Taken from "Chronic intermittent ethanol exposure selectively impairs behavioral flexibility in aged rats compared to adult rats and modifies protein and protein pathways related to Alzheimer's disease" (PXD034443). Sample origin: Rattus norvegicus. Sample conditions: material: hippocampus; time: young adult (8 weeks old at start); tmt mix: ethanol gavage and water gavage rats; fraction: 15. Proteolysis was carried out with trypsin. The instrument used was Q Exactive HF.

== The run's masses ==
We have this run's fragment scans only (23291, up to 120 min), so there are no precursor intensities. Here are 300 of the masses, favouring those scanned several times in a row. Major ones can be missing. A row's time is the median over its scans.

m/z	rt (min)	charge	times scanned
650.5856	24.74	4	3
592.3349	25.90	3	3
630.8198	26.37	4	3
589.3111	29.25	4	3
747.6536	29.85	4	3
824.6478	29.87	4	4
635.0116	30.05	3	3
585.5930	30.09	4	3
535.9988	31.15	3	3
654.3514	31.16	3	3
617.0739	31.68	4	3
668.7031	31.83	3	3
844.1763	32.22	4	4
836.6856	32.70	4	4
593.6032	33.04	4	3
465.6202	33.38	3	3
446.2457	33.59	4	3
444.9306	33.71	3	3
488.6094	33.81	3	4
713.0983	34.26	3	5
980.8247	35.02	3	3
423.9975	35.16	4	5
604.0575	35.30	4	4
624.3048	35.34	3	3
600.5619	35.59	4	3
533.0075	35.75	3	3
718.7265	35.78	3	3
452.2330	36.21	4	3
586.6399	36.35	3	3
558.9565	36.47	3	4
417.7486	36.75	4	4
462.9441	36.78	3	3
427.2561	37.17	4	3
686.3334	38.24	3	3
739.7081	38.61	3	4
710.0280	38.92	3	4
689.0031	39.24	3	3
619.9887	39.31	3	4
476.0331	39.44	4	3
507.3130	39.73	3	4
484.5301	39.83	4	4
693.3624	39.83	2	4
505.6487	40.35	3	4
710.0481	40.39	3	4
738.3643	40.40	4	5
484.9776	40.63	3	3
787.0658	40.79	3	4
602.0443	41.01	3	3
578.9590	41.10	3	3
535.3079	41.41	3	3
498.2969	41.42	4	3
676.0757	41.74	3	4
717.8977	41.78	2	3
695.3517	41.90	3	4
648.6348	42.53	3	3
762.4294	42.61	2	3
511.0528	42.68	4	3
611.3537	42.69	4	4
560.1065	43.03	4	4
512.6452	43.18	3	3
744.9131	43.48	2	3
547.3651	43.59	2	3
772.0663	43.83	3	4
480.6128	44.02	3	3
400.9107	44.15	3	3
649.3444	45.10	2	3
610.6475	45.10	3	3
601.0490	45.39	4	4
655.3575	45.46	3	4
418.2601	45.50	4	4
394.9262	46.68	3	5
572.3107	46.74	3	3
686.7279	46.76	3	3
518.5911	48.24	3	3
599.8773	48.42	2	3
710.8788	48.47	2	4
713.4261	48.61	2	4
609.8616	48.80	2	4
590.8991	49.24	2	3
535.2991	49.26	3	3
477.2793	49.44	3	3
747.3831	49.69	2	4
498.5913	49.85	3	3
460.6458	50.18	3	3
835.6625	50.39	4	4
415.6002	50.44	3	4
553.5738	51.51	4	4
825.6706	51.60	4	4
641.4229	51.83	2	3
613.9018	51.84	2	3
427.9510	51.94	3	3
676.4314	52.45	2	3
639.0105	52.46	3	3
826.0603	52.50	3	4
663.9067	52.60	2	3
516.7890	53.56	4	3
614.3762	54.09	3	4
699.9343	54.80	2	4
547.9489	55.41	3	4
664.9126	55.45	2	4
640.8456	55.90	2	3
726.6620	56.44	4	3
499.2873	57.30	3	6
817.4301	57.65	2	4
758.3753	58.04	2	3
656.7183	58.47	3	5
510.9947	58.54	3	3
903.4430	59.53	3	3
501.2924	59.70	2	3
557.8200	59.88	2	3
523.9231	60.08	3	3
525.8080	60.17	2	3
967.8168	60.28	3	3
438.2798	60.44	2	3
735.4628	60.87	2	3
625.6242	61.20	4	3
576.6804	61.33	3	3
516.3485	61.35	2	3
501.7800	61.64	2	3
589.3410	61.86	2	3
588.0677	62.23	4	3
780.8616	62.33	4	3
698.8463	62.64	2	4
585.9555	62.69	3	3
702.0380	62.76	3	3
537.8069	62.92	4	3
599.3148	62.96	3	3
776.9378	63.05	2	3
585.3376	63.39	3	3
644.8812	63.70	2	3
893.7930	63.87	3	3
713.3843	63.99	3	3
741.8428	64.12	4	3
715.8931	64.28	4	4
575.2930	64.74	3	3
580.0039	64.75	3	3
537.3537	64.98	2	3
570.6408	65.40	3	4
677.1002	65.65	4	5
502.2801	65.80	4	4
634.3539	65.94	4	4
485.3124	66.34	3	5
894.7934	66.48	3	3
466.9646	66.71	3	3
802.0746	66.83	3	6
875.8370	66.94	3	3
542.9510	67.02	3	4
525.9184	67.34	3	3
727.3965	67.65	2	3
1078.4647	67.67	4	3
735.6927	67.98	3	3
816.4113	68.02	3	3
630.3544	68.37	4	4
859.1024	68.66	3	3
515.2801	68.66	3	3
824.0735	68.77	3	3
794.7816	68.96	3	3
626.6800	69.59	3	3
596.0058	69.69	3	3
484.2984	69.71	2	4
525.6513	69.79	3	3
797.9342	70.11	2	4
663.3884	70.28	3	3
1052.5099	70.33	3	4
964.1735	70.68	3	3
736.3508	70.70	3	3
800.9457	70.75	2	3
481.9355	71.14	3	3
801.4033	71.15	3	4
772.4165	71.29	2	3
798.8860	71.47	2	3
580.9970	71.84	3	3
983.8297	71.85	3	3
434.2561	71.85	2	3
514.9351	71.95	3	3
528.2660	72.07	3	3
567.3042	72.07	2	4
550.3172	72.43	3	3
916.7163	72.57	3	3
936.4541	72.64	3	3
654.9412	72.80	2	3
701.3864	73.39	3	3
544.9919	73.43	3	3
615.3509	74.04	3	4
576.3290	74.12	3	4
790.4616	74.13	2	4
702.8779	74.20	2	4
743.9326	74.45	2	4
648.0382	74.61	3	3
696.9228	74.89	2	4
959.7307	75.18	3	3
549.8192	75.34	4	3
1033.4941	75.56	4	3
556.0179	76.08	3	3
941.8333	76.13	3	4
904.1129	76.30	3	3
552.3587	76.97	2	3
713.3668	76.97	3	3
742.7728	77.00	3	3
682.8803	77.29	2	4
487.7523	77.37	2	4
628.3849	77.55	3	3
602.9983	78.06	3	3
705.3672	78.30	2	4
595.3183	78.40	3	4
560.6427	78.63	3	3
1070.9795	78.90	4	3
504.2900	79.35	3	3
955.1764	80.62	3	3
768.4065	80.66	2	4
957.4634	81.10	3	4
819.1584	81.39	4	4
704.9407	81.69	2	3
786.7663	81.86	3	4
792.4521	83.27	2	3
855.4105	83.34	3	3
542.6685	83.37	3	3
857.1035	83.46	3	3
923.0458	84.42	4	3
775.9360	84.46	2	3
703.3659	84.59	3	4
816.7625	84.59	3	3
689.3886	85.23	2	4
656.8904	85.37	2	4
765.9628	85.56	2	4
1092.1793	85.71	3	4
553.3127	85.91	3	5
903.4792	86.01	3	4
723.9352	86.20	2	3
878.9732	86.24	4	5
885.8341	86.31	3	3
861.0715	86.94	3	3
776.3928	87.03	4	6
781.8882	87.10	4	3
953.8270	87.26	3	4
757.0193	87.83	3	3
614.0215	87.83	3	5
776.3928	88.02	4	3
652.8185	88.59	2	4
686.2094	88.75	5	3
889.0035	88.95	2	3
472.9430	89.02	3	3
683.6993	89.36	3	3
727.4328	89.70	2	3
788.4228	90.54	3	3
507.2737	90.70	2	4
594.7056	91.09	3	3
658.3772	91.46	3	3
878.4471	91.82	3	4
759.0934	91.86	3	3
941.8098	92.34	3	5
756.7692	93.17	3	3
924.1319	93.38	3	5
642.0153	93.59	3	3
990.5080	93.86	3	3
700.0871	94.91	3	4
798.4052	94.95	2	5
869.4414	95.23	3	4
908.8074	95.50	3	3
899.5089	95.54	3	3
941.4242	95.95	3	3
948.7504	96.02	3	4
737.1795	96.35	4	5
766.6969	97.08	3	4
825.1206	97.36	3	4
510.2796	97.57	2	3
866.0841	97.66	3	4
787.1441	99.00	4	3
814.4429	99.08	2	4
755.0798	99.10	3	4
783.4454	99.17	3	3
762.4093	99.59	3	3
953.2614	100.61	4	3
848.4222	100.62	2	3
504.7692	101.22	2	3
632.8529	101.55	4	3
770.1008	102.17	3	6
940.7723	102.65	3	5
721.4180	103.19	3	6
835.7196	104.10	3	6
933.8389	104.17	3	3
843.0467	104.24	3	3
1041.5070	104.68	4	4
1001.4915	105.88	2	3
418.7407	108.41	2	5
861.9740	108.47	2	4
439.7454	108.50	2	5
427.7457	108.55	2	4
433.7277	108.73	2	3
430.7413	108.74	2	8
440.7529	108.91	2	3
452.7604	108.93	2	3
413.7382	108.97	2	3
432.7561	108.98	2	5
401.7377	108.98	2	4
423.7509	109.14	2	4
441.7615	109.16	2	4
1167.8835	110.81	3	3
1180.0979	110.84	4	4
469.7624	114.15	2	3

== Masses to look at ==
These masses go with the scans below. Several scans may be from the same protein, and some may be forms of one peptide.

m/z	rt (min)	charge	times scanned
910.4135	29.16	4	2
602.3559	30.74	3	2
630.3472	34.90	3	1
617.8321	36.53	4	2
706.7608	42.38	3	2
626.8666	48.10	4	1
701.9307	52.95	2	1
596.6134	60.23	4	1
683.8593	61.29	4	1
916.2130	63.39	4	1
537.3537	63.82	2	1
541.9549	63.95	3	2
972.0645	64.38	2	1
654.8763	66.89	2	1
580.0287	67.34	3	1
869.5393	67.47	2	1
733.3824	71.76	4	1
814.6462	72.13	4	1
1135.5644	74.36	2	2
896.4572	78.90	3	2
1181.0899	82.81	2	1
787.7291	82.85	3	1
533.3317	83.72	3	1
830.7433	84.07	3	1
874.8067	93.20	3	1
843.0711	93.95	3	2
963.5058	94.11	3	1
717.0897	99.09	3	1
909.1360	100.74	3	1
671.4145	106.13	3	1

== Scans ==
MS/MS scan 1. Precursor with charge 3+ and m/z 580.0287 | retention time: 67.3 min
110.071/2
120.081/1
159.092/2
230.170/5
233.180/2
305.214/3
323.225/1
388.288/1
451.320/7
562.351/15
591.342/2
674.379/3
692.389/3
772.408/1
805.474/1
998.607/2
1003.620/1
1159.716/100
Match: [+304.2071]-SAQTILQLQK[+304.2071] (confidence 0.99)
Protein: a variant or close relative of Transmembrane and coiled-coil domain family 2 (Tmcc2, D3ZE26)
Fragment annotation:
| m/z | ion |
|---|---|
| 562.351 | y2-NH3 |
| 451.320 | y1 |
| 692.389 | b4 |
| 305.214 | tag ion |
| 674.379 | b4-H2O |
| 591.342 | b3 |
| 805.474 | b5 |

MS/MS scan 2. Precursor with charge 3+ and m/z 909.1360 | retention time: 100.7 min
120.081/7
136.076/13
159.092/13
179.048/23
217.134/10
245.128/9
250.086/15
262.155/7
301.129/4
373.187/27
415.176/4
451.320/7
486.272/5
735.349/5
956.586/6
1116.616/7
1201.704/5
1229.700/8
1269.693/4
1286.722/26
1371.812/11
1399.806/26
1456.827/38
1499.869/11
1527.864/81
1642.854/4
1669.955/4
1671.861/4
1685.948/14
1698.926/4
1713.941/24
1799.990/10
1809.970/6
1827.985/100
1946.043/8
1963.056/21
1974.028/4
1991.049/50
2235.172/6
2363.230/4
Match: [+304.2071]-REPLGVC[+57.0215]LGIGAWNYPFQIAC[+57.0215] (confidence 0.99)
Protein: 4-trimethylaminobutyraldehyde dehydrogenase (Aldh9a1, Q9JLJ3)
Fragment annotation:
| m/z | ion |
|---|---|
| 1827.985 | b14 |
| 1527.864 | b12 |
| 1991.049 | b15 |
| 1456.827 | b11 |
| 373.187 | internal-PFQ |
| 1286.722 | b9 |
| 1399.806 | b10 |
| 1713.941 | b13 |
| 179.048 | y1 |
| 1963.056 | a15 |
| 250.086 | y2 |
| 1685.948 | a13 |
| 159.092 | Imm-W |
| 136.076 | Imm-Y |
| 1499.869 | a12 |
| 1371.812 | a10 |
| 217.134 | internal-PF-CO |
| 1799.990 | a14 |
| 245.128 | internal-PF |
| 1229.700 | b8 |
| 1116.616 | b7 |
| 120.081 | Imm-F |
| 1809.970 | b14-H2O |
| 2235.172 | b17 |
| 956.586 | b6 |
| 486.272 | internal-PFQI |
| 1201.704 | a8 |
| 735.349 | y6 |
| 1269.693 | b9-NH3 |
| 1974.028 | b15-NH3 |
| 301.129 | internal-WN |
| 2363.230 | b18 |

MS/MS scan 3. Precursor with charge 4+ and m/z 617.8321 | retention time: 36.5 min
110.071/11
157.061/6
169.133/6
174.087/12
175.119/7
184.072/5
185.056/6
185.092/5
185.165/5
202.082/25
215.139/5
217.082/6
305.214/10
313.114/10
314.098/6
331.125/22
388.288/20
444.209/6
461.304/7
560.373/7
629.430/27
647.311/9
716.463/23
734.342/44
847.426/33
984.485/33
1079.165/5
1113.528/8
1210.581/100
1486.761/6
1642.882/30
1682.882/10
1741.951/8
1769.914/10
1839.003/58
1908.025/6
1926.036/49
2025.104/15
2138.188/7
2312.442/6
Match: NSELVSPVK[+304.2071]PEHLSSGQAER (confidence 0.99)
Protein: G protein-regulated inducer of neurite outgrowth 1 (Gprin1, A0A8I6AJM0)
Fragment annotation:
| m/z | ion |
|---|---|
| 1210.581 | y11 |
| 1839.003 | y14 |
| 1926.036 | y15 |
| 734.342 | y7 |
| 984.485 | y9 |
| 847.426 | y8 |
| 1642.882 | y12 |
| 629.430 | internal-PVK[+304.2071] |
| 202.082 | b2 |
| 716.463 | internal-SPVK[+304.2071] |
| 331.125 | b3 |
| 2025.104 | y16 |
| 174.087 | a2 |
| 110.071 | Imm-H |
| 313.114 | b3-H2O |
| 305.214 | tag ion |
| 647.311 | y6 |
| 1113.528 | y10 |
| 1741.951 | y13 |
| 2138.188 | y17 |
| 175.119 | y1 |
| 217.082 | internal-SE |
| 314.098 | b3-NH3 |
| 185.056 | b2-NH3 |
| 444.209 | b4 |
| 1908.025 | y15-H2O |
| 185.092 | internal-SP |
| 184.072 | b2-H2O |

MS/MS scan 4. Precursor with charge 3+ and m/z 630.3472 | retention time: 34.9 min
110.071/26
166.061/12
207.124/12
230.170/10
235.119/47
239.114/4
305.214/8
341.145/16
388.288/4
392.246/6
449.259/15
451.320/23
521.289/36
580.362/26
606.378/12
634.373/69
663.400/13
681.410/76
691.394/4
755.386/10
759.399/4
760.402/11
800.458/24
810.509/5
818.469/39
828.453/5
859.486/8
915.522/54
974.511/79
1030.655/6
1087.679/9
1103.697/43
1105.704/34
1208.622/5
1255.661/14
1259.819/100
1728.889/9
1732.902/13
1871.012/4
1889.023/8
Match: [+304.2071]-SELPQDPHTEK[+304.2071] (confidence 0.99)
Protein: Serine/threonine-protein phosphatase 2A 56 kDa regulatory subunit (Ppp2r5c, A0A8I6A0C3)
Fragment annotation:
| m/z | ion |
|---|---|
| 974.511 | b6 |
| 681.410 | y3 |
| 634.373 | b3 |
| 915.522 | y5 |
| 235.119 | internal-PH |
| 818.469 | y4 |
| 521.289 | b2 |
| 110.071 | Imm-H |
| 580.362 | y2 |
| 800.458 | y4-H2O |
| 451.320 | y1 |
| 341.145 | internal-PQD |
| 449.259 | y5-H2O²⁺ |
| 1255.661 | y8 |
| 663.400 | y3-H2O |
| 207.124 | internal-PH-CO |
| 606.378 | a3 |
| 1889.023 | p |
| 305.214 | tag ion |
| 859.486 | b5 |
| 392.246 | b1 |
| 1208.622 | b8 |
| 239.114 | internal-HT |

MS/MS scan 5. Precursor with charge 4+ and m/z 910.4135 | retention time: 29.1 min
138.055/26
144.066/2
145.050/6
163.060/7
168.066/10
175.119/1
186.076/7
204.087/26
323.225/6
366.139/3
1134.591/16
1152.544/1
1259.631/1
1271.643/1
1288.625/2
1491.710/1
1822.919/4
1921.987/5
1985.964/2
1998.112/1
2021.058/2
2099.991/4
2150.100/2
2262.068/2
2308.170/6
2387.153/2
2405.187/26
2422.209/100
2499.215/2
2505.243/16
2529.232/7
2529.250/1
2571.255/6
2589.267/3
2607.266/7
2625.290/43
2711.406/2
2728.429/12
Match: [+304.2071]-N[+1216.4229]GTEVVSC[+57.0215]HPQGSTAGVVYR (confidence 0.90)
Protein: Plexin C1 (Plxnc1, A0A8I5ZKT8)
Fragment annotation:
| m/z | ion |
|---|---|
| 2422.209 | Y0 |
| 2625.290 | Y1 |
| 138.055 | HexNAc fragment |
| 204.087 | HexNAc |
| 1134.591 | y11 |
| 168.066 | HexNAc-2H2O |
| 186.076 | HexNAc-H2O |
| 366.139 | HexHexNAc |
| 144.066 | HexNAc fragment |
| 1288.625 | b9 |
| 1985.964 | b17 |
| 175.119 | y1 |
| 1271.643 | y12 |

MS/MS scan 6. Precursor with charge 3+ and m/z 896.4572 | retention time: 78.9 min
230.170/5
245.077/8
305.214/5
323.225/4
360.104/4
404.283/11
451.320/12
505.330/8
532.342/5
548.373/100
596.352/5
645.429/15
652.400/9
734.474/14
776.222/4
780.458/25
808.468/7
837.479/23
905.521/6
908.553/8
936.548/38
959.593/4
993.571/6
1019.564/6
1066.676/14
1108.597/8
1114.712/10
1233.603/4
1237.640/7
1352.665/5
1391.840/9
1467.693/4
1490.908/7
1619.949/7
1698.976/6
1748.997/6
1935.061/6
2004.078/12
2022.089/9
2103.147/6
Match: [+304.2071]-VTFQGVGDEDDEDEISVPK[+304.2071] (confidence 0.99)
Protein: CD2 antigen cytoplasmic tail-binding protein 2 (Cd2bp2, F7FJA7)
Fragment annotation:
| m/z | ion |
|---|---|
| 548.373 | y2 |
| 936.548 | b6 |
| 780.458 | b4 |
| 837.479 | b5 |
| 734.474 | y4 |
| 451.320 | y1 |
| 404.283 | b1 |
| 652.400 | b3 |
| 1108.597 | b8 |
| 908.553 | a6 |
| 505.330 | b2 |
| 245.077 | internal-DE |
| 1237.640 | b9 |
| 993.571 | b7 |
| 305.214 | tag ion |
| 1352.665 | b10 |
| 360.104 | internal-DED |
| 1467.693 | b11 |

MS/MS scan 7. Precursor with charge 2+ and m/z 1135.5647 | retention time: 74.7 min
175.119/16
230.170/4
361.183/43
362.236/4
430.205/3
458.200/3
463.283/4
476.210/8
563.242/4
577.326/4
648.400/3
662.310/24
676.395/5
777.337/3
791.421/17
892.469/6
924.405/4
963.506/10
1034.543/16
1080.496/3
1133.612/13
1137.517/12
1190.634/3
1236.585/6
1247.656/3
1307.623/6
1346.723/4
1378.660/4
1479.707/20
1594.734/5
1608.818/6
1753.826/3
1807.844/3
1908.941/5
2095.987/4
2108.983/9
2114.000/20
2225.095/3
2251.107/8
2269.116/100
Match: [+304.2071]-GTGGVDTAAVGGVFDVSN[+0.9840]ADR (confidence 0.99)
Protein: Creatine kinase B-type (Ckb, P07335)
Fragment annotation:
| m/z | ion |
|---|---|
| 361.183 | y3 |
| 662.310 | y6 |
| 1479.707 | y15 |
| 791.421 | b6 |
| 175.119 | y1 |
| 1034.543 | b9 |
| 1133.612 | b10 |
| 1137.517 | y11 |
| 963.506 | b8 |
| 476.210 | y4 |
| 1608.818 | b15 |
| 1307.623 | y13 |
| 892.469 | b7 |
| 1236.585 | y12 |
| 676.395 | b5 |
| 1594.734 | y16 |
| 1378.660 | y14 |
| 563.242 | y5 |
| 362.236 | b1 |
| 577.326 | b4 |
| 463.283 | b2 |
| 1346.723 | b13 |
| 924.405 | y8 |
| 1247.656 | b12 |
| 777.337 | y7 |
| 1080.496 | y10 |
| 648.400 | a5 |
| 1807.844 | y19 |
| 1190.634 | b11 |
| 458.200 | y4-H2O |

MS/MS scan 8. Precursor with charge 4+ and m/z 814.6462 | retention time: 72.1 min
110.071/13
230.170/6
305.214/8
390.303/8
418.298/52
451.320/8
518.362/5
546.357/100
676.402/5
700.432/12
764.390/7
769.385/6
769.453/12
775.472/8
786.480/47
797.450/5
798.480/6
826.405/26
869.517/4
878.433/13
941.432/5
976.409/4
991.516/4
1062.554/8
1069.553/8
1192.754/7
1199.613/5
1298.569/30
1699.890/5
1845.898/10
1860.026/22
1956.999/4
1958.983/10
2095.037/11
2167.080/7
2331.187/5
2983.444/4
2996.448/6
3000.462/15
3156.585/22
Match: [+304.2071]-FGS[+79.9663]ADNIAHLK[+304.2071]DPMEDGPPEEAAR (confidence 0.80) or anything else (confidence 0.20)
Protein: Transmembrane and coiled-coil domain family 2 (Tmcc2, D3ZE26), if the peptide is right
Fragment annotation:
| m/z | ion |
|---|---|
| 1298.569 | y12 |
| 826.405 | y8 |
| 1860.026 | b12-H3PO4 |
| 878.433 | b6-H3PO4 |
| 110.071 | Imm-H |
| 1958.983 | y15 |
| 1845.898 | y14 |
| 1062.554 | b8-H3PO4 |
| 305.214 | tag ion |
| 2167.080 | y17 |
| 764.390 | b5-H3PO4 |
| 769.385 | y7 |
| 798.480 | internal-HLK[+304.2071]D |
| 1199.613 | b9-H3PO4 |
| 941.432 | y9 |
| 976.409 | b6 |
| 991.516 | b7-H3PO4 |

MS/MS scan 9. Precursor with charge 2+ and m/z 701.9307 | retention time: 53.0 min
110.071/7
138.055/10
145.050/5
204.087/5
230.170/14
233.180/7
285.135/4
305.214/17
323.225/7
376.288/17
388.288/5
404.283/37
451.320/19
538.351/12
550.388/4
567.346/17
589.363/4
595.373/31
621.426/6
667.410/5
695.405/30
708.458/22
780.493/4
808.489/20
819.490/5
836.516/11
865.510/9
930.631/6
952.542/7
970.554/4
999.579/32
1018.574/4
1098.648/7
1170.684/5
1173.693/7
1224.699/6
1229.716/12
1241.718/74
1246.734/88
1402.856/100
Match: [+304.2071]-VYQLGSK[+304.2071] (confidence 0.99)
Protein: Uncharacterized protein C6orf47 homolog (G4, Q6MG51)
Fragment annotation:
| m/z | ion |
|---|---|
| 1402.856 | p |
| 404.283 | b1 |
| 999.579 | y6 |
| 595.373 | y3 |
| 695.405 | b3 |
| 708.458 | y4 |
| 808.489 | b4 |
| 451.320 | y1 |
| 567.346 | b2 |
| 376.288 | a1 |
| 305.214 | tag ion |
| 538.351 | y2 |
| 836.516 | y5 |
| 865.510 | b5 |
| 952.542 | b6 |
| 819.490 | y5-NH3 |
| 667.410 | a3 |
| 780.493 | a4 |

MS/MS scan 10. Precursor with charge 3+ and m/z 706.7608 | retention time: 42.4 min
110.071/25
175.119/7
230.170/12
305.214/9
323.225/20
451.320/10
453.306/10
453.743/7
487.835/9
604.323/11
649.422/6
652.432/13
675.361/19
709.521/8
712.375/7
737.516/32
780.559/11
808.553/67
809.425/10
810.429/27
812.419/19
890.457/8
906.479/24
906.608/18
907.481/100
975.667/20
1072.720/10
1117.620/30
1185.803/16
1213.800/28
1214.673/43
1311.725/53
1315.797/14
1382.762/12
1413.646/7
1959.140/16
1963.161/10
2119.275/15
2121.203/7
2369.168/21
Match: [+304.2071]-K[+304.2071]APPPIPPGSQAPPR (confidence 0.99)
Protein: Disks large-associated protein 3 (Dlgap3, P97838)
Fragment annotation:
| m/z | ion |
|---|---|
| 808.553 | b2 |
| 737.516 | b1 |
| 906.479 | y9 |
| 780.559 | a2 |
| 453.306 | b3²⁺ |
| 809.425 | y8 |
| 305.214 | tag ion |
| 709.521 | a1 |
| 453.743 | y9²⁺ |
| 712.375 | y7 |
| 175.119 | y1 |

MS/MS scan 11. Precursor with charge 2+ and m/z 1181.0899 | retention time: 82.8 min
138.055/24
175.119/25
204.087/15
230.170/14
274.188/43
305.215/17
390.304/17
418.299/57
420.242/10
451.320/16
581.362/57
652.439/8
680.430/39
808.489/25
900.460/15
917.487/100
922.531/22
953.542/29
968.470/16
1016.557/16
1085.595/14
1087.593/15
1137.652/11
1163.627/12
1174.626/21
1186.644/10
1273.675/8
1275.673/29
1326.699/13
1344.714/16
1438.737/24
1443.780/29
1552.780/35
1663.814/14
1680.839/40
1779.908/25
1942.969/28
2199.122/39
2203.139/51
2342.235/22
Match: [+304.2071]-DMGPGGSFEPEPLGSPLDVR (confidence 0.60) or anything else (confidence 0.40)
Protein: Kelch repeat and BTB domain containing 11 (Kbtbd11, D4A5J1), if the peptide is right
Fragment annotation:
| m/z | ion |
|---|---|
| 274.188 | y2 |
| 953.542 | y9 |
| 175.119 | y1 |
| 1438.737 | y13-NH3 |
| 305.215 | tag ion |
| 420.242 | b1 |

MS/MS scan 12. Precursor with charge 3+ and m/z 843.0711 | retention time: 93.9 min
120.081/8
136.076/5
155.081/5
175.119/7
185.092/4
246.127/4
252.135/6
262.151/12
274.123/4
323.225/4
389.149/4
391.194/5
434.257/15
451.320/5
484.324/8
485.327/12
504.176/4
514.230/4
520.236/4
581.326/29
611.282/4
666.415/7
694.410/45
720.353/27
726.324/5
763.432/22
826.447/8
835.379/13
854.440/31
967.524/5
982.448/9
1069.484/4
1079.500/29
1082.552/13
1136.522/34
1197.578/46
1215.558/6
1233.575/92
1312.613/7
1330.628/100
Match: [+304.2071]-EFLC[+57.0215]LDDPPGPFDSLEESR (confidence 0.99)
Protein: Sorting nexin-16 (Snx16, P57769)
Fragment annotation:
| m/z | ion |
|---|---|
| 1330.628 | y12 |
| 1233.575 | y11 |
| 1197.578 | b7 |
| 694.410 | b3 |
| 1136.522 | y10 |
| 854.440 | b4 |
| 1079.500 | y9 |
| 581.326 | b2 |
| 720.353 | y6 |
| 434.257 | b1 |
| 1082.552 | b6 |
| 835.379 | y7 |
| 262.151 | y2 |
| 982.448 | y8 |
| 826.447 | a4 |
| 120.081 | Imm-F |
| 175.119 | y1 |
| 666.415 | a3 |
| 1312.613 | y12-H2O |
| 1215.558 | y11-H2O |
| 252.135 | internal-PPG |
| 967.524 | b5 |
| 391.194 | y3 |
| 155.081 | internal-PG |
| 246.127 | internal-LC[+57.0215]-CO |
| 504.176 | internal-C[+57.0215]LDD |
| 520.236 | y4 |
| 611.282 | internal-PPGPFD |
| 514.230 | internal-PGPFD |
| 274.123 | internal-LC[+57.0215] |
| 389.149 | internal-C[+57.0215]LD |

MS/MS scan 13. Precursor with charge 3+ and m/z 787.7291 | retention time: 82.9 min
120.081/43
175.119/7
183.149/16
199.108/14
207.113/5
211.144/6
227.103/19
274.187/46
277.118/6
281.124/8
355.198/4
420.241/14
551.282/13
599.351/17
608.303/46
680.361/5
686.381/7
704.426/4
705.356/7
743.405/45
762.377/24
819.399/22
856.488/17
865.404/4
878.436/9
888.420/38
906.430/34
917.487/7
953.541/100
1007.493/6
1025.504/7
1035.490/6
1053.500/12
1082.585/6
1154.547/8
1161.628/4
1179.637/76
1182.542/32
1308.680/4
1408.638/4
Match: [+304.2071]-DMGPGGSFEPEPLGSPLDVR (confidence 0.99)
Protein: Kelch repeat and BTB domain containing 11 (Kbtbd11, D4A5J1)
Fragment annotation:
| m/z | ion |
|---|---|
| 953.541 | y9 |
| 1179.637 | y11 |
| 608.303 | b3 |
| 274.187 | y2 |
| 743.405 | y7 |
| 120.081 | Imm-F |
| 888.420 | b7-H2O |
| 906.430 | b7 |
| 1182.542 | b9 |
| 762.377 | b5 |
| 819.399 | b6 |
| 227.103 | internal-EP |
| 599.351 | y5 |
| 856.488 | y8 |
| 183.149 | internal-PL-CO |
| 199.108 | internal-EP-CO |
| 420.241 | b1 |
| 551.282 | b2 |
| 1053.500 | b8 |
| 878.436 | a7 |
| 1154.547 | a9 |
| 175.119 | y1 |
| 1025.504 | a8 |
| 686.381 | y6 |
| 705.356 | b4 |
| 277.118 | internal-FE |
| 1082.585 | y10 |
| 211.144 | internal-PL |
| 1035.490 | b8-H2O |
| 1308.680 | y12 |
| 1408.638 | b11 |
| 355.198 | internal-PLGS |
| 1161.628 | y11-H2O |

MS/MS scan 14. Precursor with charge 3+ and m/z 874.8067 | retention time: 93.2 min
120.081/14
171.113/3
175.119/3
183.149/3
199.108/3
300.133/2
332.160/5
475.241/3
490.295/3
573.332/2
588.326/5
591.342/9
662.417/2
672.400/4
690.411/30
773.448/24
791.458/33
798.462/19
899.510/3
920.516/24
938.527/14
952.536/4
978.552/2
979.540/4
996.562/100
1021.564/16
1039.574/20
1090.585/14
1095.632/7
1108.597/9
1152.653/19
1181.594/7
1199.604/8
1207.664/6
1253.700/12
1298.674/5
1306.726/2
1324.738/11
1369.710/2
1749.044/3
Match: [+304.2071]-GQTVTFTC[+57.0215]VATGVPTPIINWR (confidence 0.99)
Protein: Heparan sulfate proteoglycan 2 (Hspg2, F1LTJ5)
Fragment annotation:
| m/z | ion |
|---|---|
| 996.562 | y8 |
| 791.458 | b5 |
| 690.411 | b4 |
| 773.448 | b5-H2O |
| 920.516 | b6-H2O |
| 1039.574 | b7 |
| 798.462 | y6 |
| 1152.653 | y10 |
| 1021.564 | b7-H2O |
| 120.081 | Imm-F |
| 938.527 | b6 |
| 1253.700 | y11 |
| 1324.738 | y12 |
| 591.342 | b3 |
| 1199.604 | b8 |
| 1181.594 | b8-H2O |
| 1095.632 | y9 |
| 1298.674 | b9 |
| 588.326 | y4 |
| 672.400 | b4-H2O |
| 979.540 | y8-NH3 |
| 490.295 | b2 |
| 175.119 | y1 |
| 475.241 | y3 |
| 899.510 | y7 |
| 171.113 | internal-VA |
| 199.108 | internal-PT |
| 662.417 | a4 |
| 1369.710 | b10 |
| 573.332 | b3-H2O |
| 978.552 | y8-H2O |
| 1306.726 | y12-H2O |

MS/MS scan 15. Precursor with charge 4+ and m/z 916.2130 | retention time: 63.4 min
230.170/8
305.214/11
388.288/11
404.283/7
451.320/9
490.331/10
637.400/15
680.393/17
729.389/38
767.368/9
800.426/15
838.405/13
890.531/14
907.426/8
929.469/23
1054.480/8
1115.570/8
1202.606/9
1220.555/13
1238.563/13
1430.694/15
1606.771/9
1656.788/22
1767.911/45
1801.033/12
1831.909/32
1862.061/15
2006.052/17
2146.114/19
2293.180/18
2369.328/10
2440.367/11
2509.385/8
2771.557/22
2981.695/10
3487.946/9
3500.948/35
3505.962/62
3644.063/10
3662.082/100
Match: AHGALTSEASETTLFGK[+304.2071]PEPMSSVEAPSAAEVR (confidence 0.90)
Protein: G protein-regulated inducer of neurite outgrowth 1 (Gprin1, A0A8I6AJM0)
Fragment annotation:
| m/z | ion |
|---|---|
| 729.389 | y7 |
| 929.469 | y9 |
| 1656.788 | y16 |
| 2146.114 | y18 |
| 2293.180 | y19 |
| 2006.052 | b17 |
| 800.426 | y8 |
| 1430.694 | y14 |
| 637.400 | internal-FGK[+304.2071] |
| 1238.563 | b13-H2O |
| 838.405 | b9 |
| 305.214 | tag ion |
| 1202.606 | y12 |
| 767.368 | b8 |
| 1054.480 | b11 |
| 1115.570 | y11 |
| 907.426 | b10-H2O |

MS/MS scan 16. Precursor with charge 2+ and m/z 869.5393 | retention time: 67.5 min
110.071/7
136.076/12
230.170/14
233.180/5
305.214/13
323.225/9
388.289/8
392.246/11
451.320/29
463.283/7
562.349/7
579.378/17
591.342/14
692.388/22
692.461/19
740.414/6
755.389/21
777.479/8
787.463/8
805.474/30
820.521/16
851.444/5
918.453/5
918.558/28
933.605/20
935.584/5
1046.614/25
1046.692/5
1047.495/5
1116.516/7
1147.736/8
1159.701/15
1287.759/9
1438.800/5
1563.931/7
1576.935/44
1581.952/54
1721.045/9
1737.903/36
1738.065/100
The same neutral mass as scan 1, at another charge and at about the same time. Shared peaks include that scan's b3, b4, b5 and y1.
Match: [+304.2071]-SAQTILQLQK[+304.2071] (confidence 0.99)
Protein: a variant or close relative of Transmembrane and coiled-coil domain family 2 (Tmcc2, D3ZE26)
Fragment annotation:
| m/z | ion |
|---|---|
| 1738.065 | p |
| 805.474 | b5 |
| 451.320 | y1 |
| 918.558 | b6 |
| 1046.614 | b7 |
| 692.388 | b4 |
| 933.605 | y5 |
| 692.461 | y3 |
| 579.378 | y2 |
| 820.521 | y4 |
| 1159.701 | b8 |
| 591.342 | b3 |
| 305.214 | tag ion |
| 392.246 | b1 |
| 1287.759 | b9 |
| 787.463 | b5-H2O |
| 777.479 | a5 |
| 1147.736 | y7 |
| 562.349 | y2-NH3 |
| 463.283 | b2 |
| 1046.692 | y6 |

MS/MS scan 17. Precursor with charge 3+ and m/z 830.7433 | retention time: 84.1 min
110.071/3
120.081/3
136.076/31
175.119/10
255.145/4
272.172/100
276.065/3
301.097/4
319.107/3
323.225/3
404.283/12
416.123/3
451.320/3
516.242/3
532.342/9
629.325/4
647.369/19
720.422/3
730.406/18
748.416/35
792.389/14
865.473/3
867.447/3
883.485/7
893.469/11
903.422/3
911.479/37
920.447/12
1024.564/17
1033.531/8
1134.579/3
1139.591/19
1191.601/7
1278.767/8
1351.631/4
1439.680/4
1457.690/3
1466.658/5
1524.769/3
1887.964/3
Match: [+304.2071]-VQDTYLDC[+57.0215]GTLQYLEDPR (confidence 0.99)
Protein: Plexin C1 (Plxnc1, A0A8I5ZKT8)
Fragment annotation:
| m/z | ion |
|---|---|
| 272.172 | y2 |
| 911.479 | b5 |
| 748.416 | b4 |
| 136.076 | Imm-Y |
| 647.369 | b3 |
| 1139.591 | b7 |
| 730.406 | b4-H2O |
| 1024.564 | b6 |
| 792.389 | y6 |
| 920.447 | y7 |
| 404.283 | b1 |
| 893.469 | b5-H2O |
| 175.119 | y1 |
| 532.342 | b2 |
| 1033.531 | y8 |
| 883.485 | a5 |
| 1191.601 | y10 |
| 1466.658 | y12 |
| 1439.680 | b10-H2O |
| 301.097 | internal-C[+57.0215]GT-H2O |
| 255.145 | y2-NH3 |
| 629.325 | y5 |
| 1351.631 | y11 |
| 720.422 | a4 |
| 1134.579 | y9 |
| 903.422 | y7-NH3 |
| 276.065 | internal-DC[+57.0215] |
| 1457.690 | b10 |
| 319.107 | internal-C[+57.0215]GT |
| 516.242 | y4 |

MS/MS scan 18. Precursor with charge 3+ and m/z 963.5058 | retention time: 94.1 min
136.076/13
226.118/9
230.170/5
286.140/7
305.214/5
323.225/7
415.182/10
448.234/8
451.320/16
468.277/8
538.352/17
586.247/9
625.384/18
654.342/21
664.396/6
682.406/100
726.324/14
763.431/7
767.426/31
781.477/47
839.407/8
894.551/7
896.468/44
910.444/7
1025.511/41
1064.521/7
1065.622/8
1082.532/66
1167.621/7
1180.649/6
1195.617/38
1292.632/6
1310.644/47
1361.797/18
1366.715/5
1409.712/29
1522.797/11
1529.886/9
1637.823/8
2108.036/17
Match: [+304.2071]-YGELEEGIDVLDADGNLVGSSK[+304.2071] (confidence 0.99)
Protein: Sideroflexin-5 (Sfxn5, Q8CFD0)
Fragment annotation:
| m/z | ion |
|---|---|
| 682.406 | y4 |
| 1082.532 | b7 |
| 1310.644 | b9 |
| 781.477 | y5 |
| 896.468 | b5 |
| 1025.511 | b6 |
| 1195.617 | b8 |
| 767.426 | b4 |
| 1409.712 | b10 |
| 654.342 | b3 |
| 625.384 | y3 |
| 538.352 | y2 |
| 2108.036 | b17 |
| 451.320 | y1 |
| 136.076 | Imm-Y |
| 1522.797 | b11 |
| 415.182 | internal-EGID |
| 1637.823 | b12 |
| 468.277 | b1 |
| 1065.622 | y8 |
| 1167.621 | a8 |
| 894.551 | y6 |
| 1064.521 | b7-H2O |
| 286.140 | internal-GID |
| 1180.649 | y9 |
| 1292.632 | b9-H2O |
| 664.396 | y4-H2O |
| 1366.715 | y11 |
| 305.214 | tag ion |

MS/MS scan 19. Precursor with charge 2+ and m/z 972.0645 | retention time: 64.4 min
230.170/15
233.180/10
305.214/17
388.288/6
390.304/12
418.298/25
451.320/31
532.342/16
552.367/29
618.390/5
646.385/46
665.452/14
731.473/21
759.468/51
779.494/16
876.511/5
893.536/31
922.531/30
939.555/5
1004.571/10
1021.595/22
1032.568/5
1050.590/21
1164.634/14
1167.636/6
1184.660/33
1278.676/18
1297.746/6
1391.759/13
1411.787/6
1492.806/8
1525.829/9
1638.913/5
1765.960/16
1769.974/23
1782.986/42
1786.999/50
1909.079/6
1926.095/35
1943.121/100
Match: [+304.2071]-LNNIYQNNLTK[+304.2071] (confidence 0.99)
Protein: Glutathione reductase (Gsr, A0A8I6A0A3)
Fragment annotation:
| m/z | ion |
|---|---|
| 1943.121 | p |
| 759.468 | b4 |
| 646.385 | b3 |
| 1184.660 | y7 |
| 451.320 | y1 |
| 893.536 | y5 |
| 922.531 | b5 |
| 552.367 | y2 |
| 418.298 | b1 |
| 1021.595 | y6 |
| 731.473 | a4 |
| 1050.590 | b6 |
| 1278.676 | b8 |
| 305.214 | tag ion |
| 779.494 | y4 |
| 532.342 | b2 |
| 665.452 | y3 |
| 1164.634 | b7 |
| 1391.759 | b9 |
| 390.304 | a1 |
| 1004.571 | y6-NH3 |
| 1525.829 | y10 |
| 1492.806 | b10 |
| 1411.787 | y9 |
| 1297.746 | y8 |
| 1167.636 | y7-NH3 |
| 618.390 | a3 |
| 876.511 | y5-NH3 |

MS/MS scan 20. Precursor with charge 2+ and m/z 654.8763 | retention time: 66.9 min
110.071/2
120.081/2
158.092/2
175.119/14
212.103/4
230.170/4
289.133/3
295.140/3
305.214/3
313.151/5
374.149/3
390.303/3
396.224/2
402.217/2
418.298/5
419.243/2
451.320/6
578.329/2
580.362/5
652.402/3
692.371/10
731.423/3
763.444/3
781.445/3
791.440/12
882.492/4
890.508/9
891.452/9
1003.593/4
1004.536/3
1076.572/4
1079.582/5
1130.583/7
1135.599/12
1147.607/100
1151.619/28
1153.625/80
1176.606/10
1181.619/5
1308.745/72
Match: [+304.2071]-IC[+57.0215]NVVLMR (confidence 0.99)
Protein: Sideroflexin-5 (Sfxn5, Q8CFD0)
Fragment annotation:
| m/z | ion |
|---|---|
| 1308.745 | p |
| 175.119 | y1 |
| 791.440 | b4 |
| 692.371 | b3 |
| 891.452 | y7 |
| 890.508 | b5 |
| 418.298 | b1 |
| 1003.593 | b6 |
| 305.214 | tag ion |
| 289.133 | y2-NH3 |
| 763.444 | a4 |
| 731.423 | y6 |
| 390.303 | a1 |
| 402.217 | y3-NH3 |
| 578.329 | b2 |
| 419.243 | y3 |
| 158.092 | y1-NH3 |

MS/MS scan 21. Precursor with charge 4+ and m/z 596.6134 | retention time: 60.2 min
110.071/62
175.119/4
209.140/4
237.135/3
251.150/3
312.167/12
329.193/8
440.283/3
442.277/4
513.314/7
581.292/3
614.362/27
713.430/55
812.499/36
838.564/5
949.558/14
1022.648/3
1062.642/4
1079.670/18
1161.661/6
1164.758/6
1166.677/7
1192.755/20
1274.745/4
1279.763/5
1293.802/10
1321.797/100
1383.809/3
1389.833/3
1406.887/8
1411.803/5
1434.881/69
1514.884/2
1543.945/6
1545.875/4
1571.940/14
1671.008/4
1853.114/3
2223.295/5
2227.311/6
Match: [+304.2071]-K[+304.2071]TPSGLELHVVTALPGR (confidence 0.99)
Protein: Glutathione reductase (Gsr, A0A8I6A0A3)
Fragment annotation:
| m/z | ion |
|---|---|
| 1321.797 | b7 |
| 1434.881 | b8 |
| 110.071 | Imm-H |
| 713.430 | y7 |
| 812.499 | y8 |
| 614.362 | y6 |
| 1192.755 | b6 |
| 1079.670 | b5 |
| 949.558 | y9 |
| 1571.940 | b9 |
| 312.167 | y3-NH3 |
| 1293.802 | a7 |
| 1406.887 | a8 |
| 329.193 | y3 |
| 513.314 | y5 |
| 1164.758 | a6 |
| 1543.945 | a9 |
| 838.564 | b2 |
| 1545.875 | y15 |
| 175.119 | y1 |
| 442.277 | y4 |
| 209.140 | internal-HV-CO |
| 1671.008 | b10 |
| 1062.642 | y10 |
| 251.150 | internal-LH |
| 1853.114 | b12-H2O |
| 237.135 | internal-HV |
| 1022.648 | b4 |

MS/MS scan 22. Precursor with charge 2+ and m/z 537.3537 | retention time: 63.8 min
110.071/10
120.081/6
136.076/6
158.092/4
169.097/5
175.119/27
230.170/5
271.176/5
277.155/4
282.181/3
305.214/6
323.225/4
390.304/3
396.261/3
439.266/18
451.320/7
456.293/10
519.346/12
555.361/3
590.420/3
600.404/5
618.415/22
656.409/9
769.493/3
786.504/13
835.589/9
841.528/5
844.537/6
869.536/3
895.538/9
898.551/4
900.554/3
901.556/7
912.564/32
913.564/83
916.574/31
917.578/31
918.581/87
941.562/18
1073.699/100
Match: [+304.2071]-LTVPALR (confidence 0.99)
Protein: X-ray repair cross-complementing protein 6 (G22p1, Q8VIB1)
Fragment annotation:
| m/z | ion |
|---|---|
| 1073.699 | p |
| 175.119 | y1 |
| 618.415 | b3 |
| 439.266 | y4-NH3 |
| 786.504 | b5 |
| 519.346 | b2 |
| 456.293 | y4 |
| 656.409 | y6 |
| 305.214 | tag ion |
| 271.176 | y2-NH3 |
| 600.404 | b3-H2O |
| 158.092 | y1-NH3 |
| 282.181 | internal-PAL |
| 390.304 | a1 |
| 555.361 | y5 |
| 590.420 | a3 |

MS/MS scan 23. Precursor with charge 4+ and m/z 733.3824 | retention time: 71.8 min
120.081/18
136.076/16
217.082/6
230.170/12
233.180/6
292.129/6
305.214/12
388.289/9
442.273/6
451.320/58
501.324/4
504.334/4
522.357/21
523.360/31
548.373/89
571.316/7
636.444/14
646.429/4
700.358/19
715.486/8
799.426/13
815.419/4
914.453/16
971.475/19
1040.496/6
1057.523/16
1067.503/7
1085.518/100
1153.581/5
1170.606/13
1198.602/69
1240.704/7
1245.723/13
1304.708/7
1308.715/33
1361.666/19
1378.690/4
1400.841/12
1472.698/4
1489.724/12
Match: [+304.2071]-HEEVDGNIYQVTFSEESLPK[+304.2071] selected as M+1 (confidence 0.99)
Protein: Phosphatidylinositol 4,5-bisphosphate 5-phosphatase A (Inpp5j, Q9JMC1)
Fragment annotation:
| m/z | ion |
|---|---|
| 1085.518 | b7 |
| 548.373 | y2 |
| 1198.602 | b8 |
| 451.320 | y1 |
| 700.358 | b3 |
| 1361.666 | b9 |
| 971.475 | b6 |
| 120.081 | Imm-F |
| 1057.523 | a7 |
| 914.453 | b5 |
| 136.076 | Imm-Y |
| 799.426 | b4 |
| 1170.606 | a8 |
| 305.214 | tag ion |
| 1489.724 | b10 |
| 571.316 | b2 |
| 1067.503 | b7-H2O |
| 292.129 | internal-YQ |
| 442.273 | b1 |
| 217.082 | internal-SE |
| 1472.698 | b10-NH3 |

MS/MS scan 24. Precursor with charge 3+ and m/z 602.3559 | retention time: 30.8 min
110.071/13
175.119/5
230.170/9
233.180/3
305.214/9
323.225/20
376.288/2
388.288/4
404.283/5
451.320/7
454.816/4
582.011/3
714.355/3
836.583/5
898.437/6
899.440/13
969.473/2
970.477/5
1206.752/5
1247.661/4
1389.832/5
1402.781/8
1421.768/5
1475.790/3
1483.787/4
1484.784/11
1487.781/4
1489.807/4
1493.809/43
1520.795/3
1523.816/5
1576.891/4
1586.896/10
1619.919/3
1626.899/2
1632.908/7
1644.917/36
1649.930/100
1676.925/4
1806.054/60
Match: [+304.2071]-VK[+304.2071]APSGGPSPSGR (confidence 0.90)
Protein: Phosphatidylinositol 4,5-bisphosphate 5-phosphatase A (Inpp5j, Q9JMC1)
Fragment annotation:
| m/z | ion |
|---|---|
| 305.214 | tag ion |
| 898.437 | y10 |
| 1389.832 | b9 |
| 175.119 | y1 |
| 836.583 | b2 |
| 404.283 | b1 |
| 714.355 | y8 |
| 376.288 | a1 |
| 969.473 | y11 |

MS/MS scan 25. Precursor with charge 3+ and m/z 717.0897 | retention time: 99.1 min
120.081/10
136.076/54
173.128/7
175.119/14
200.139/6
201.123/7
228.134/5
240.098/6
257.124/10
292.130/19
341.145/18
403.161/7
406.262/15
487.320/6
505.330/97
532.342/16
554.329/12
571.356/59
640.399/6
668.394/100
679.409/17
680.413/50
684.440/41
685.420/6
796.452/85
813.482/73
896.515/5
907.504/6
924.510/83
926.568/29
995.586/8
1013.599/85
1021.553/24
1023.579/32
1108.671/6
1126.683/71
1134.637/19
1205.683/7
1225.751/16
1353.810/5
Match: [+304.2071]-TVYQQVLSLELPSVLR (confidence 0.99)
Protein: Non-lysosomal glucosylceramidase (Gba2, Q5M868)
Fragment annotation:
| m/z | ion |
|---|---|
| 668.394 | b3 |
| 505.330 | b2 |
| 796.452 | b4 |
| 1013.599 | y9 |
| 924.510 | b5 |
| 813.482 | y7 |
| 1126.683 | y10 |
| 571.356 | y5 |
| 136.076 | Imm-Y |
| 684.440 | y6 |
| 1023.579 | b6 |
| 926.568 | y8 |
| 292.130 | internal-YQ |
| 1225.751 | y11 |
| 406.262 | b1 |
| 175.119 | y1 |
| 554.329 | y5-NH3 |
| 257.124 | internal-QQ |
| 995.586 | y9-H2O |
| 173.128 | internal-LS-CO |
| 201.123 | internal-LS |
| 1205.683 | b8-H2O |
| 200.139 | internal-QV-CO |
| 640.399 | a3 |
| 487.320 | b2-H2O |
| 1108.671 | y10-H2O |
| 896.515 | a5 |
| 228.134 | internal-QV |
| 1353.810 | y12 |

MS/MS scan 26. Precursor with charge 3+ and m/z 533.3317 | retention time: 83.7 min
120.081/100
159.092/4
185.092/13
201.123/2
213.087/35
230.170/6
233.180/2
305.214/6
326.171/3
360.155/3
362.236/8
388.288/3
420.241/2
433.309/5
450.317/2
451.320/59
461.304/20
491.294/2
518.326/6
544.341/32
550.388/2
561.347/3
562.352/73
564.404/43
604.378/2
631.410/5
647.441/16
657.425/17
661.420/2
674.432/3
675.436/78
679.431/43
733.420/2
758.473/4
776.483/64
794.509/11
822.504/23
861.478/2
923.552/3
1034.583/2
Match: [+304.2071]-GVTLFPDIK[+304.2071] (confidence 0.99)
Protein: Calsyntenin-2 (Clstn2, Q8VDA1)
Fragment annotation:
| m/z | ion |
|---|---|
| 120.081 | Imm-F |
| 675.436 | b4 |
| 562.352 | b3 |
| 776.483 | y4 |
| 451.320 | y1 |
| 679.431 | y3 |
| 564.404 | y2 |
| 213.087 | internal-PD |
| 544.341 | b3-H2O |
| 822.504 | b5 |
| 461.304 | b2 |
| 657.425 | b4-H2O |
| 647.441 | a4 |
| 185.092 | internal-PD-CO |
| 794.509 | a5 |
| 362.236 | b1 |
| 305.214 | tag ion |
| 433.309 | a2 |
| 758.473 | y4-H2O |
| 326.171 | internal-PDI |
| 923.552 | y5 |
| 360.155 | internal-FPD |
| 1034.583 | b7 |
| 661.420 | y3-H2O |
| 201.123 | internal-VT |

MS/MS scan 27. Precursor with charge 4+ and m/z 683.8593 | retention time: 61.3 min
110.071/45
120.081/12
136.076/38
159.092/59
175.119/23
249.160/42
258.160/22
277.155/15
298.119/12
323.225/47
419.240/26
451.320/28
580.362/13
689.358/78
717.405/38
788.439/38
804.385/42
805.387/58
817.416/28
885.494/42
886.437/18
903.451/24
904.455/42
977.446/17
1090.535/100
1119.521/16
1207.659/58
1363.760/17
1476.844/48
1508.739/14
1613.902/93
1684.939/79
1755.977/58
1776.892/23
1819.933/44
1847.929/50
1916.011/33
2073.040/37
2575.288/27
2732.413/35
Match: [+304.2071]-Q[-17.0265]WSQC[+57.0215]AAHLRPPGAPAGLQPFR (confidence 0.65) or [+304.2071]-QWSQ[-17.0265]C[+57.0215]AAHLRPPGAPAGLQPFR (confidence 0.10) or anything else (confidence 0.25)
Protein: Kelch repeat and BTB domain containing 11 (Kbtbd11, D4A5J1), if the peptide is right
Fragment annotation, assuming the first:
| m/z | ion |
|---|---|
| 1613.902 | y15 |
| 1684.939 | y16 |
| 689.358 | b3 |
| 159.092 | Imm-W |
| 1755.977 | y17 |
| 1207.659 | y12 |
| 1847.929 | b14 |
| 1476.844 | y14 |
| 110.071 | Imm-H |
| 1819.933 | a14 |
| 885.494 | y8 |
| 717.405 | y6 |
| 788.439 | y7 |
| 2073.040 | b17 |
| 2732.413 | p |
| 1916.011 | y18 |
| 817.416 | b4 |
| 419.240 | y3 |
| 1776.892 | b13 |
| 175.119 | y1 |
| 1363.760 | y13 |
| 977.446 | b5 |
| 1119.521 | b7 |
| 1508.739 | b10-NH3 |
| 120.081 | Imm-F |

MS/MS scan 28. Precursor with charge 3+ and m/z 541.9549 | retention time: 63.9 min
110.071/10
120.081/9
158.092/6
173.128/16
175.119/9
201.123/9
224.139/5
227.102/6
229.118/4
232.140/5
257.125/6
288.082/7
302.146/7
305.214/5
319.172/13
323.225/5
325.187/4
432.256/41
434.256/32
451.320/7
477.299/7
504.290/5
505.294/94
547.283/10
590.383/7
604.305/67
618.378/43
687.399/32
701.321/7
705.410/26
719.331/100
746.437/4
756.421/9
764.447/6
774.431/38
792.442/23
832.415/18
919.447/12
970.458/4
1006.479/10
Match: [+304.2071]-EALSSLDGDLSGR (confidence 0.99)
Protein: Creatine kinase B-type (Ckb, P07335)
Fragment annotation:
| m/z | ion |
|---|---|
| 719.331 | y7 |
| 505.294 | b2 |
| 604.305 | y6 |
| 618.378 | b3 |
| 432.256 | y4 |
| 774.431 | b5-H2O |
| 434.256 | b1 |
| 687.399 | b4-H2O |
| 705.410 | b4 |
| 792.442 | b5 |
| 832.415 | y8 |
| 173.128 | internal-LS-CO |
| 319.172 | y3 |
| 919.447 | y9 |
| 1006.479 | y10 |
| 547.283 | y5 |
| 201.123 | internal-LS |
| 175.119 | y1 |
| 590.383 | a3 |
| 477.299 | a2 |
| 701.321 | y7-H2O |
| 302.146 | y3-NH3 |
| 288.082 | internal-DGD |
| 158.092 | y1-NH3 |
| 764.447 | a5 |
| 232.140 | y2 |
| 305.214 | tag ion |
| 229.118 | internal-LD |

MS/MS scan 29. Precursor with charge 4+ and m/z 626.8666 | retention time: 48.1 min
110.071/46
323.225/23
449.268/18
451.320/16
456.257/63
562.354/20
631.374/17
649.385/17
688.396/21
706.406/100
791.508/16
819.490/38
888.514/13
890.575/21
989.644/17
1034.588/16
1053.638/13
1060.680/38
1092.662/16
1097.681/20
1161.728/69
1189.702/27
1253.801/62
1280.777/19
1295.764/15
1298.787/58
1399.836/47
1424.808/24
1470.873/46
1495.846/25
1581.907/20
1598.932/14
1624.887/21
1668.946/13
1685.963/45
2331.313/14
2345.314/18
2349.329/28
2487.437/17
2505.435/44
Match: [+304.2071]-GSLSGLSQATHTAVVSK[+304.2071]PR (confidence 0.99)
Protein: Transmembrane and coiled-coil domain family 2 (Tmcc2, D3ZE26)
Fragment annotation:
| m/z | ion |
|---|---|
| 706.406 | b5 |
| 1161.728 | y8 |
| 1298.787 | y9 |
| 1399.836 | y10 |
| 1470.873 | y11 |
| 110.071 | Imm-H |
| 1685.963 | y13 |
| 1060.680 | y7 |
| 819.490 | b6 |
| 688.396 | b5-H2O |
| 890.575 | y5 |
| 1581.907 | y12-NH3 |
| 562.354 | b3 |
| 1280.777 | y9-H2O |
| 449.268 | b2 |
| 989.644 | y6 |
| 631.374 | b4-H2O |
| 649.385 | b4 |
| 791.508 | y4 |
| 1034.588 | b8 |
| 1598.932 | y12 |
| 1668.946 | y13-NH3 |
| 888.514 | b7-H2O |

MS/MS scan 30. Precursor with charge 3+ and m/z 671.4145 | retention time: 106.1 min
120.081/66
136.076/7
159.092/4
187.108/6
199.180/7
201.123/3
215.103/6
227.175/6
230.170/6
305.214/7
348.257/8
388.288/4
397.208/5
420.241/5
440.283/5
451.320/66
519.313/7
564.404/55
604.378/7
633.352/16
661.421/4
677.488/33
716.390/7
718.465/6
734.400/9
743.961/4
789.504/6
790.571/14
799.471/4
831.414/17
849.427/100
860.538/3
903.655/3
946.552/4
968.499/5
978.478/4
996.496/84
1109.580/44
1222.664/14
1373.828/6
Match: [+304.2071]-DVNTDFLLILLK[+304.2071] (confidence 0.99)
Protein: ATP-dependent RNA helicase DHX30 (Dhx30, Q5BJS0)
Fragment annotation:
| m/z | ion |
|---|---|
| 849.427 | b5 |
| 996.496 | b6 |
| 451.320 | y1 |
| 120.081 | Imm-F |
| 564.404 | y2 |
| 1109.580 | b7 |
| 677.488 | y3 |
| 831.414 | b5-H2O |
| 633.352 | b3 |
| 1222.664 | b8 |
| 790.571 | y4 |
| 734.400 | b4 |
| 305.214 | tag ion |
| 716.390 | b4-H2O |
| 199.180 | internal-LL-CO |
| 519.313 | b2 |
| 227.175 | internal-LL |
| 420.241 | b1 |
| 968.499 | a6 |
| 978.478 | b6-H2O |
| 903.655 | y5 |

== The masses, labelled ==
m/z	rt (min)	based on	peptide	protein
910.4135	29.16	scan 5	[+304.2071]-N[+1216.4229]GTEVVSC[+57.0215]HPQGSTAGVVYR	Plxnc1
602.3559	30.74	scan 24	[+304.2071]-VK[+304.2071]APSGGPSPSGR	Inpp5j
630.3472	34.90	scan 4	[+304.2071]-SELPQDPHTEK[+304.2071]	Ppp2r5c
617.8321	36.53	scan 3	NSELVSPVK[+304.2071]PEHLSSGQAER	Gprin1
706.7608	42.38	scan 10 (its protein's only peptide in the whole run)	[+304.2071]-K[+304.2071]APPPIPPGSQAPPR	Dlgap3 (rests on one peptide)
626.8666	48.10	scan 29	[+304.2071]-GSLSGLSQATHTAVVSK[+304.2071]PR	Tmcc2
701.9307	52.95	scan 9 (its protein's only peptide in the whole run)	[+304.2071]-VYQLGSK[+304.2071]	G4 (rests on one peptide)
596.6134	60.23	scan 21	[+304.2071]-K[+304.2071]TPSGLELHVVTALPGR	Gsr
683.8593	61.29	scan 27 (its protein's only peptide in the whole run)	[+304.2071]-Q[-17.0265]WSQC[+57.0215]AAHLRPPGAPAGLQPFR (uncertain)	Kbtbd11, if the peptide is right (rests on one peptide)
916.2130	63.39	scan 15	AHGALTSEASETTLFGK[+304.2071]PEPMSSVEAPSAAEVR	Gprin1
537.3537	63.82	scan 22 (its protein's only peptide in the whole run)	[+304.2071]-LTVPALR	G22p1 (rests on one peptide)
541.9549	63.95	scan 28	[+304.2071]-EALSSLDGDLSGR	Ckb
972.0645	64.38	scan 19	[+304.2071]-LNNIYQNNLTK[+304.2071]	Gsr
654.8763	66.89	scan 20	[+304.2071]-IC[+57.0215]NVVLMR	Sfxn5
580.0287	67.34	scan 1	[+304.2071]-SAQTILQLQK[+304.2071]	a variant or close relative of Tmcc2
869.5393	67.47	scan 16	[+304.2071]-SAQTILQLQK[+304.2071]	a variant or close relative of Tmcc2
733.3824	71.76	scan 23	[+304.2071]-HEEVDGNIYQVTFSEESLPK[+304.2071] selected as M+1	Inpp5j
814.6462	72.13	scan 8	[+304.2071]-FGS[+79.9663]ADNIAHLK[+304.2071]DPMEDGPPEEAAR (uncertain)	Tmcc2, if the peptide is right
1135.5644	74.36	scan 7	[+304.2071]-GTGGVDTAAVGGVFDVSN[+0.9840]ADR	Ckb
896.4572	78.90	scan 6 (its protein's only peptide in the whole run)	[+304.2071]-VTFQGVGDEDDEDEISVPK[+304.2071]	Cd2bp2 (rests on one peptide)
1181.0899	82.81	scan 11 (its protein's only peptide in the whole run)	[+304.2071]-DMGPGGSFEPEPLGSPLDVR (uncertain)	Kbtbd11, if the peptide is right (rests on one peptide)
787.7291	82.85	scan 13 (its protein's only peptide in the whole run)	[+304.2071]-DMGPGGSFEPEPLGSPLDVR	Kbtbd11 (rests on one peptide)
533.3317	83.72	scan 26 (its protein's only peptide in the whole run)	[+304.2071]-GVTLFPDIK[+304.2071]	Clstn2 (rests on one peptide)
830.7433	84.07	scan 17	[+304.2071]-VQDTYLDC[+57.0215]GTLQYLEDPR	Plxnc1
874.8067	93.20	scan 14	[+304.2071]-GQTVTFTC[+57.0215]VATGVPTPIINWR	Hspg2
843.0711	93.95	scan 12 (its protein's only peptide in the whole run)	[+304.2071]-EFLC[+57.0215]LDDPPGPFDSLEESR	Snx16 (rests on one peptide)
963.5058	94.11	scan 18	[+304.2071]-YGELEEGIDVLDADGNLVGSSK[+304.2071]	Sfxn5
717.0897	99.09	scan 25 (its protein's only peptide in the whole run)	[+304.2071]-TVYQQVLSLELPSVLR	Gba2 (rests on one peptide)
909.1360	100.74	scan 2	[+304.2071]-REPLGVC[+57.0215]LGIGAWNYPFQIAC[+57.0215]	Aldh9a1
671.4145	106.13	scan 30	[+304.2071]-DVNTDFLLILLK[+304.2071]	Dhx30

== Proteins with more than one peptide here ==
- Scans 1, 16 and 29: 2 peptides of Transmembrane and coiled-coil domain family 2 (Tmcc2, D3ZE26) or of its close relatives. Scan 8 may belong here too.
- Scans 3 and 15: 2 peptides of G protein-regulated inducer of neurite outgrowth 1 (Gprin1, A0A8I6AJM0). These scans cover residues 60-92 and 350-369 of its 914 residues.
- Scans 5 and 17: 2 peptides of Plexin C1 (Plxnc1, A0A8I5ZKT8). These scans cover residues 334-353 and 1019-1036 of its 1759 residues.
- Scans 7 and 28: 2 peptides of Creatine kinase B-type (Ckb, P07335). These scans cover residues 160-172 and 321-341 of its 381 residues.
- Scans 18 and 20: 2 peptides of Sideroflexin-5 (Sfxn5, Q8CFD0). These scans cover residues 215-244 of its 342 residues.
- Scans 19 and 21: 2 peptides of Glutathione reductase (Gsr, A0A8I6A0A3). These scans cover residues 134-144 and 280-296 of its 502 residues.
- Scans 23 and 24: 2 peptides of Phosphatidylinositol 4,5-bisphosphate 5-phosphatase A (Inpp5j, Q9JMC1). These scans cover residues 681-693 and 789-808 of its 1001 residues.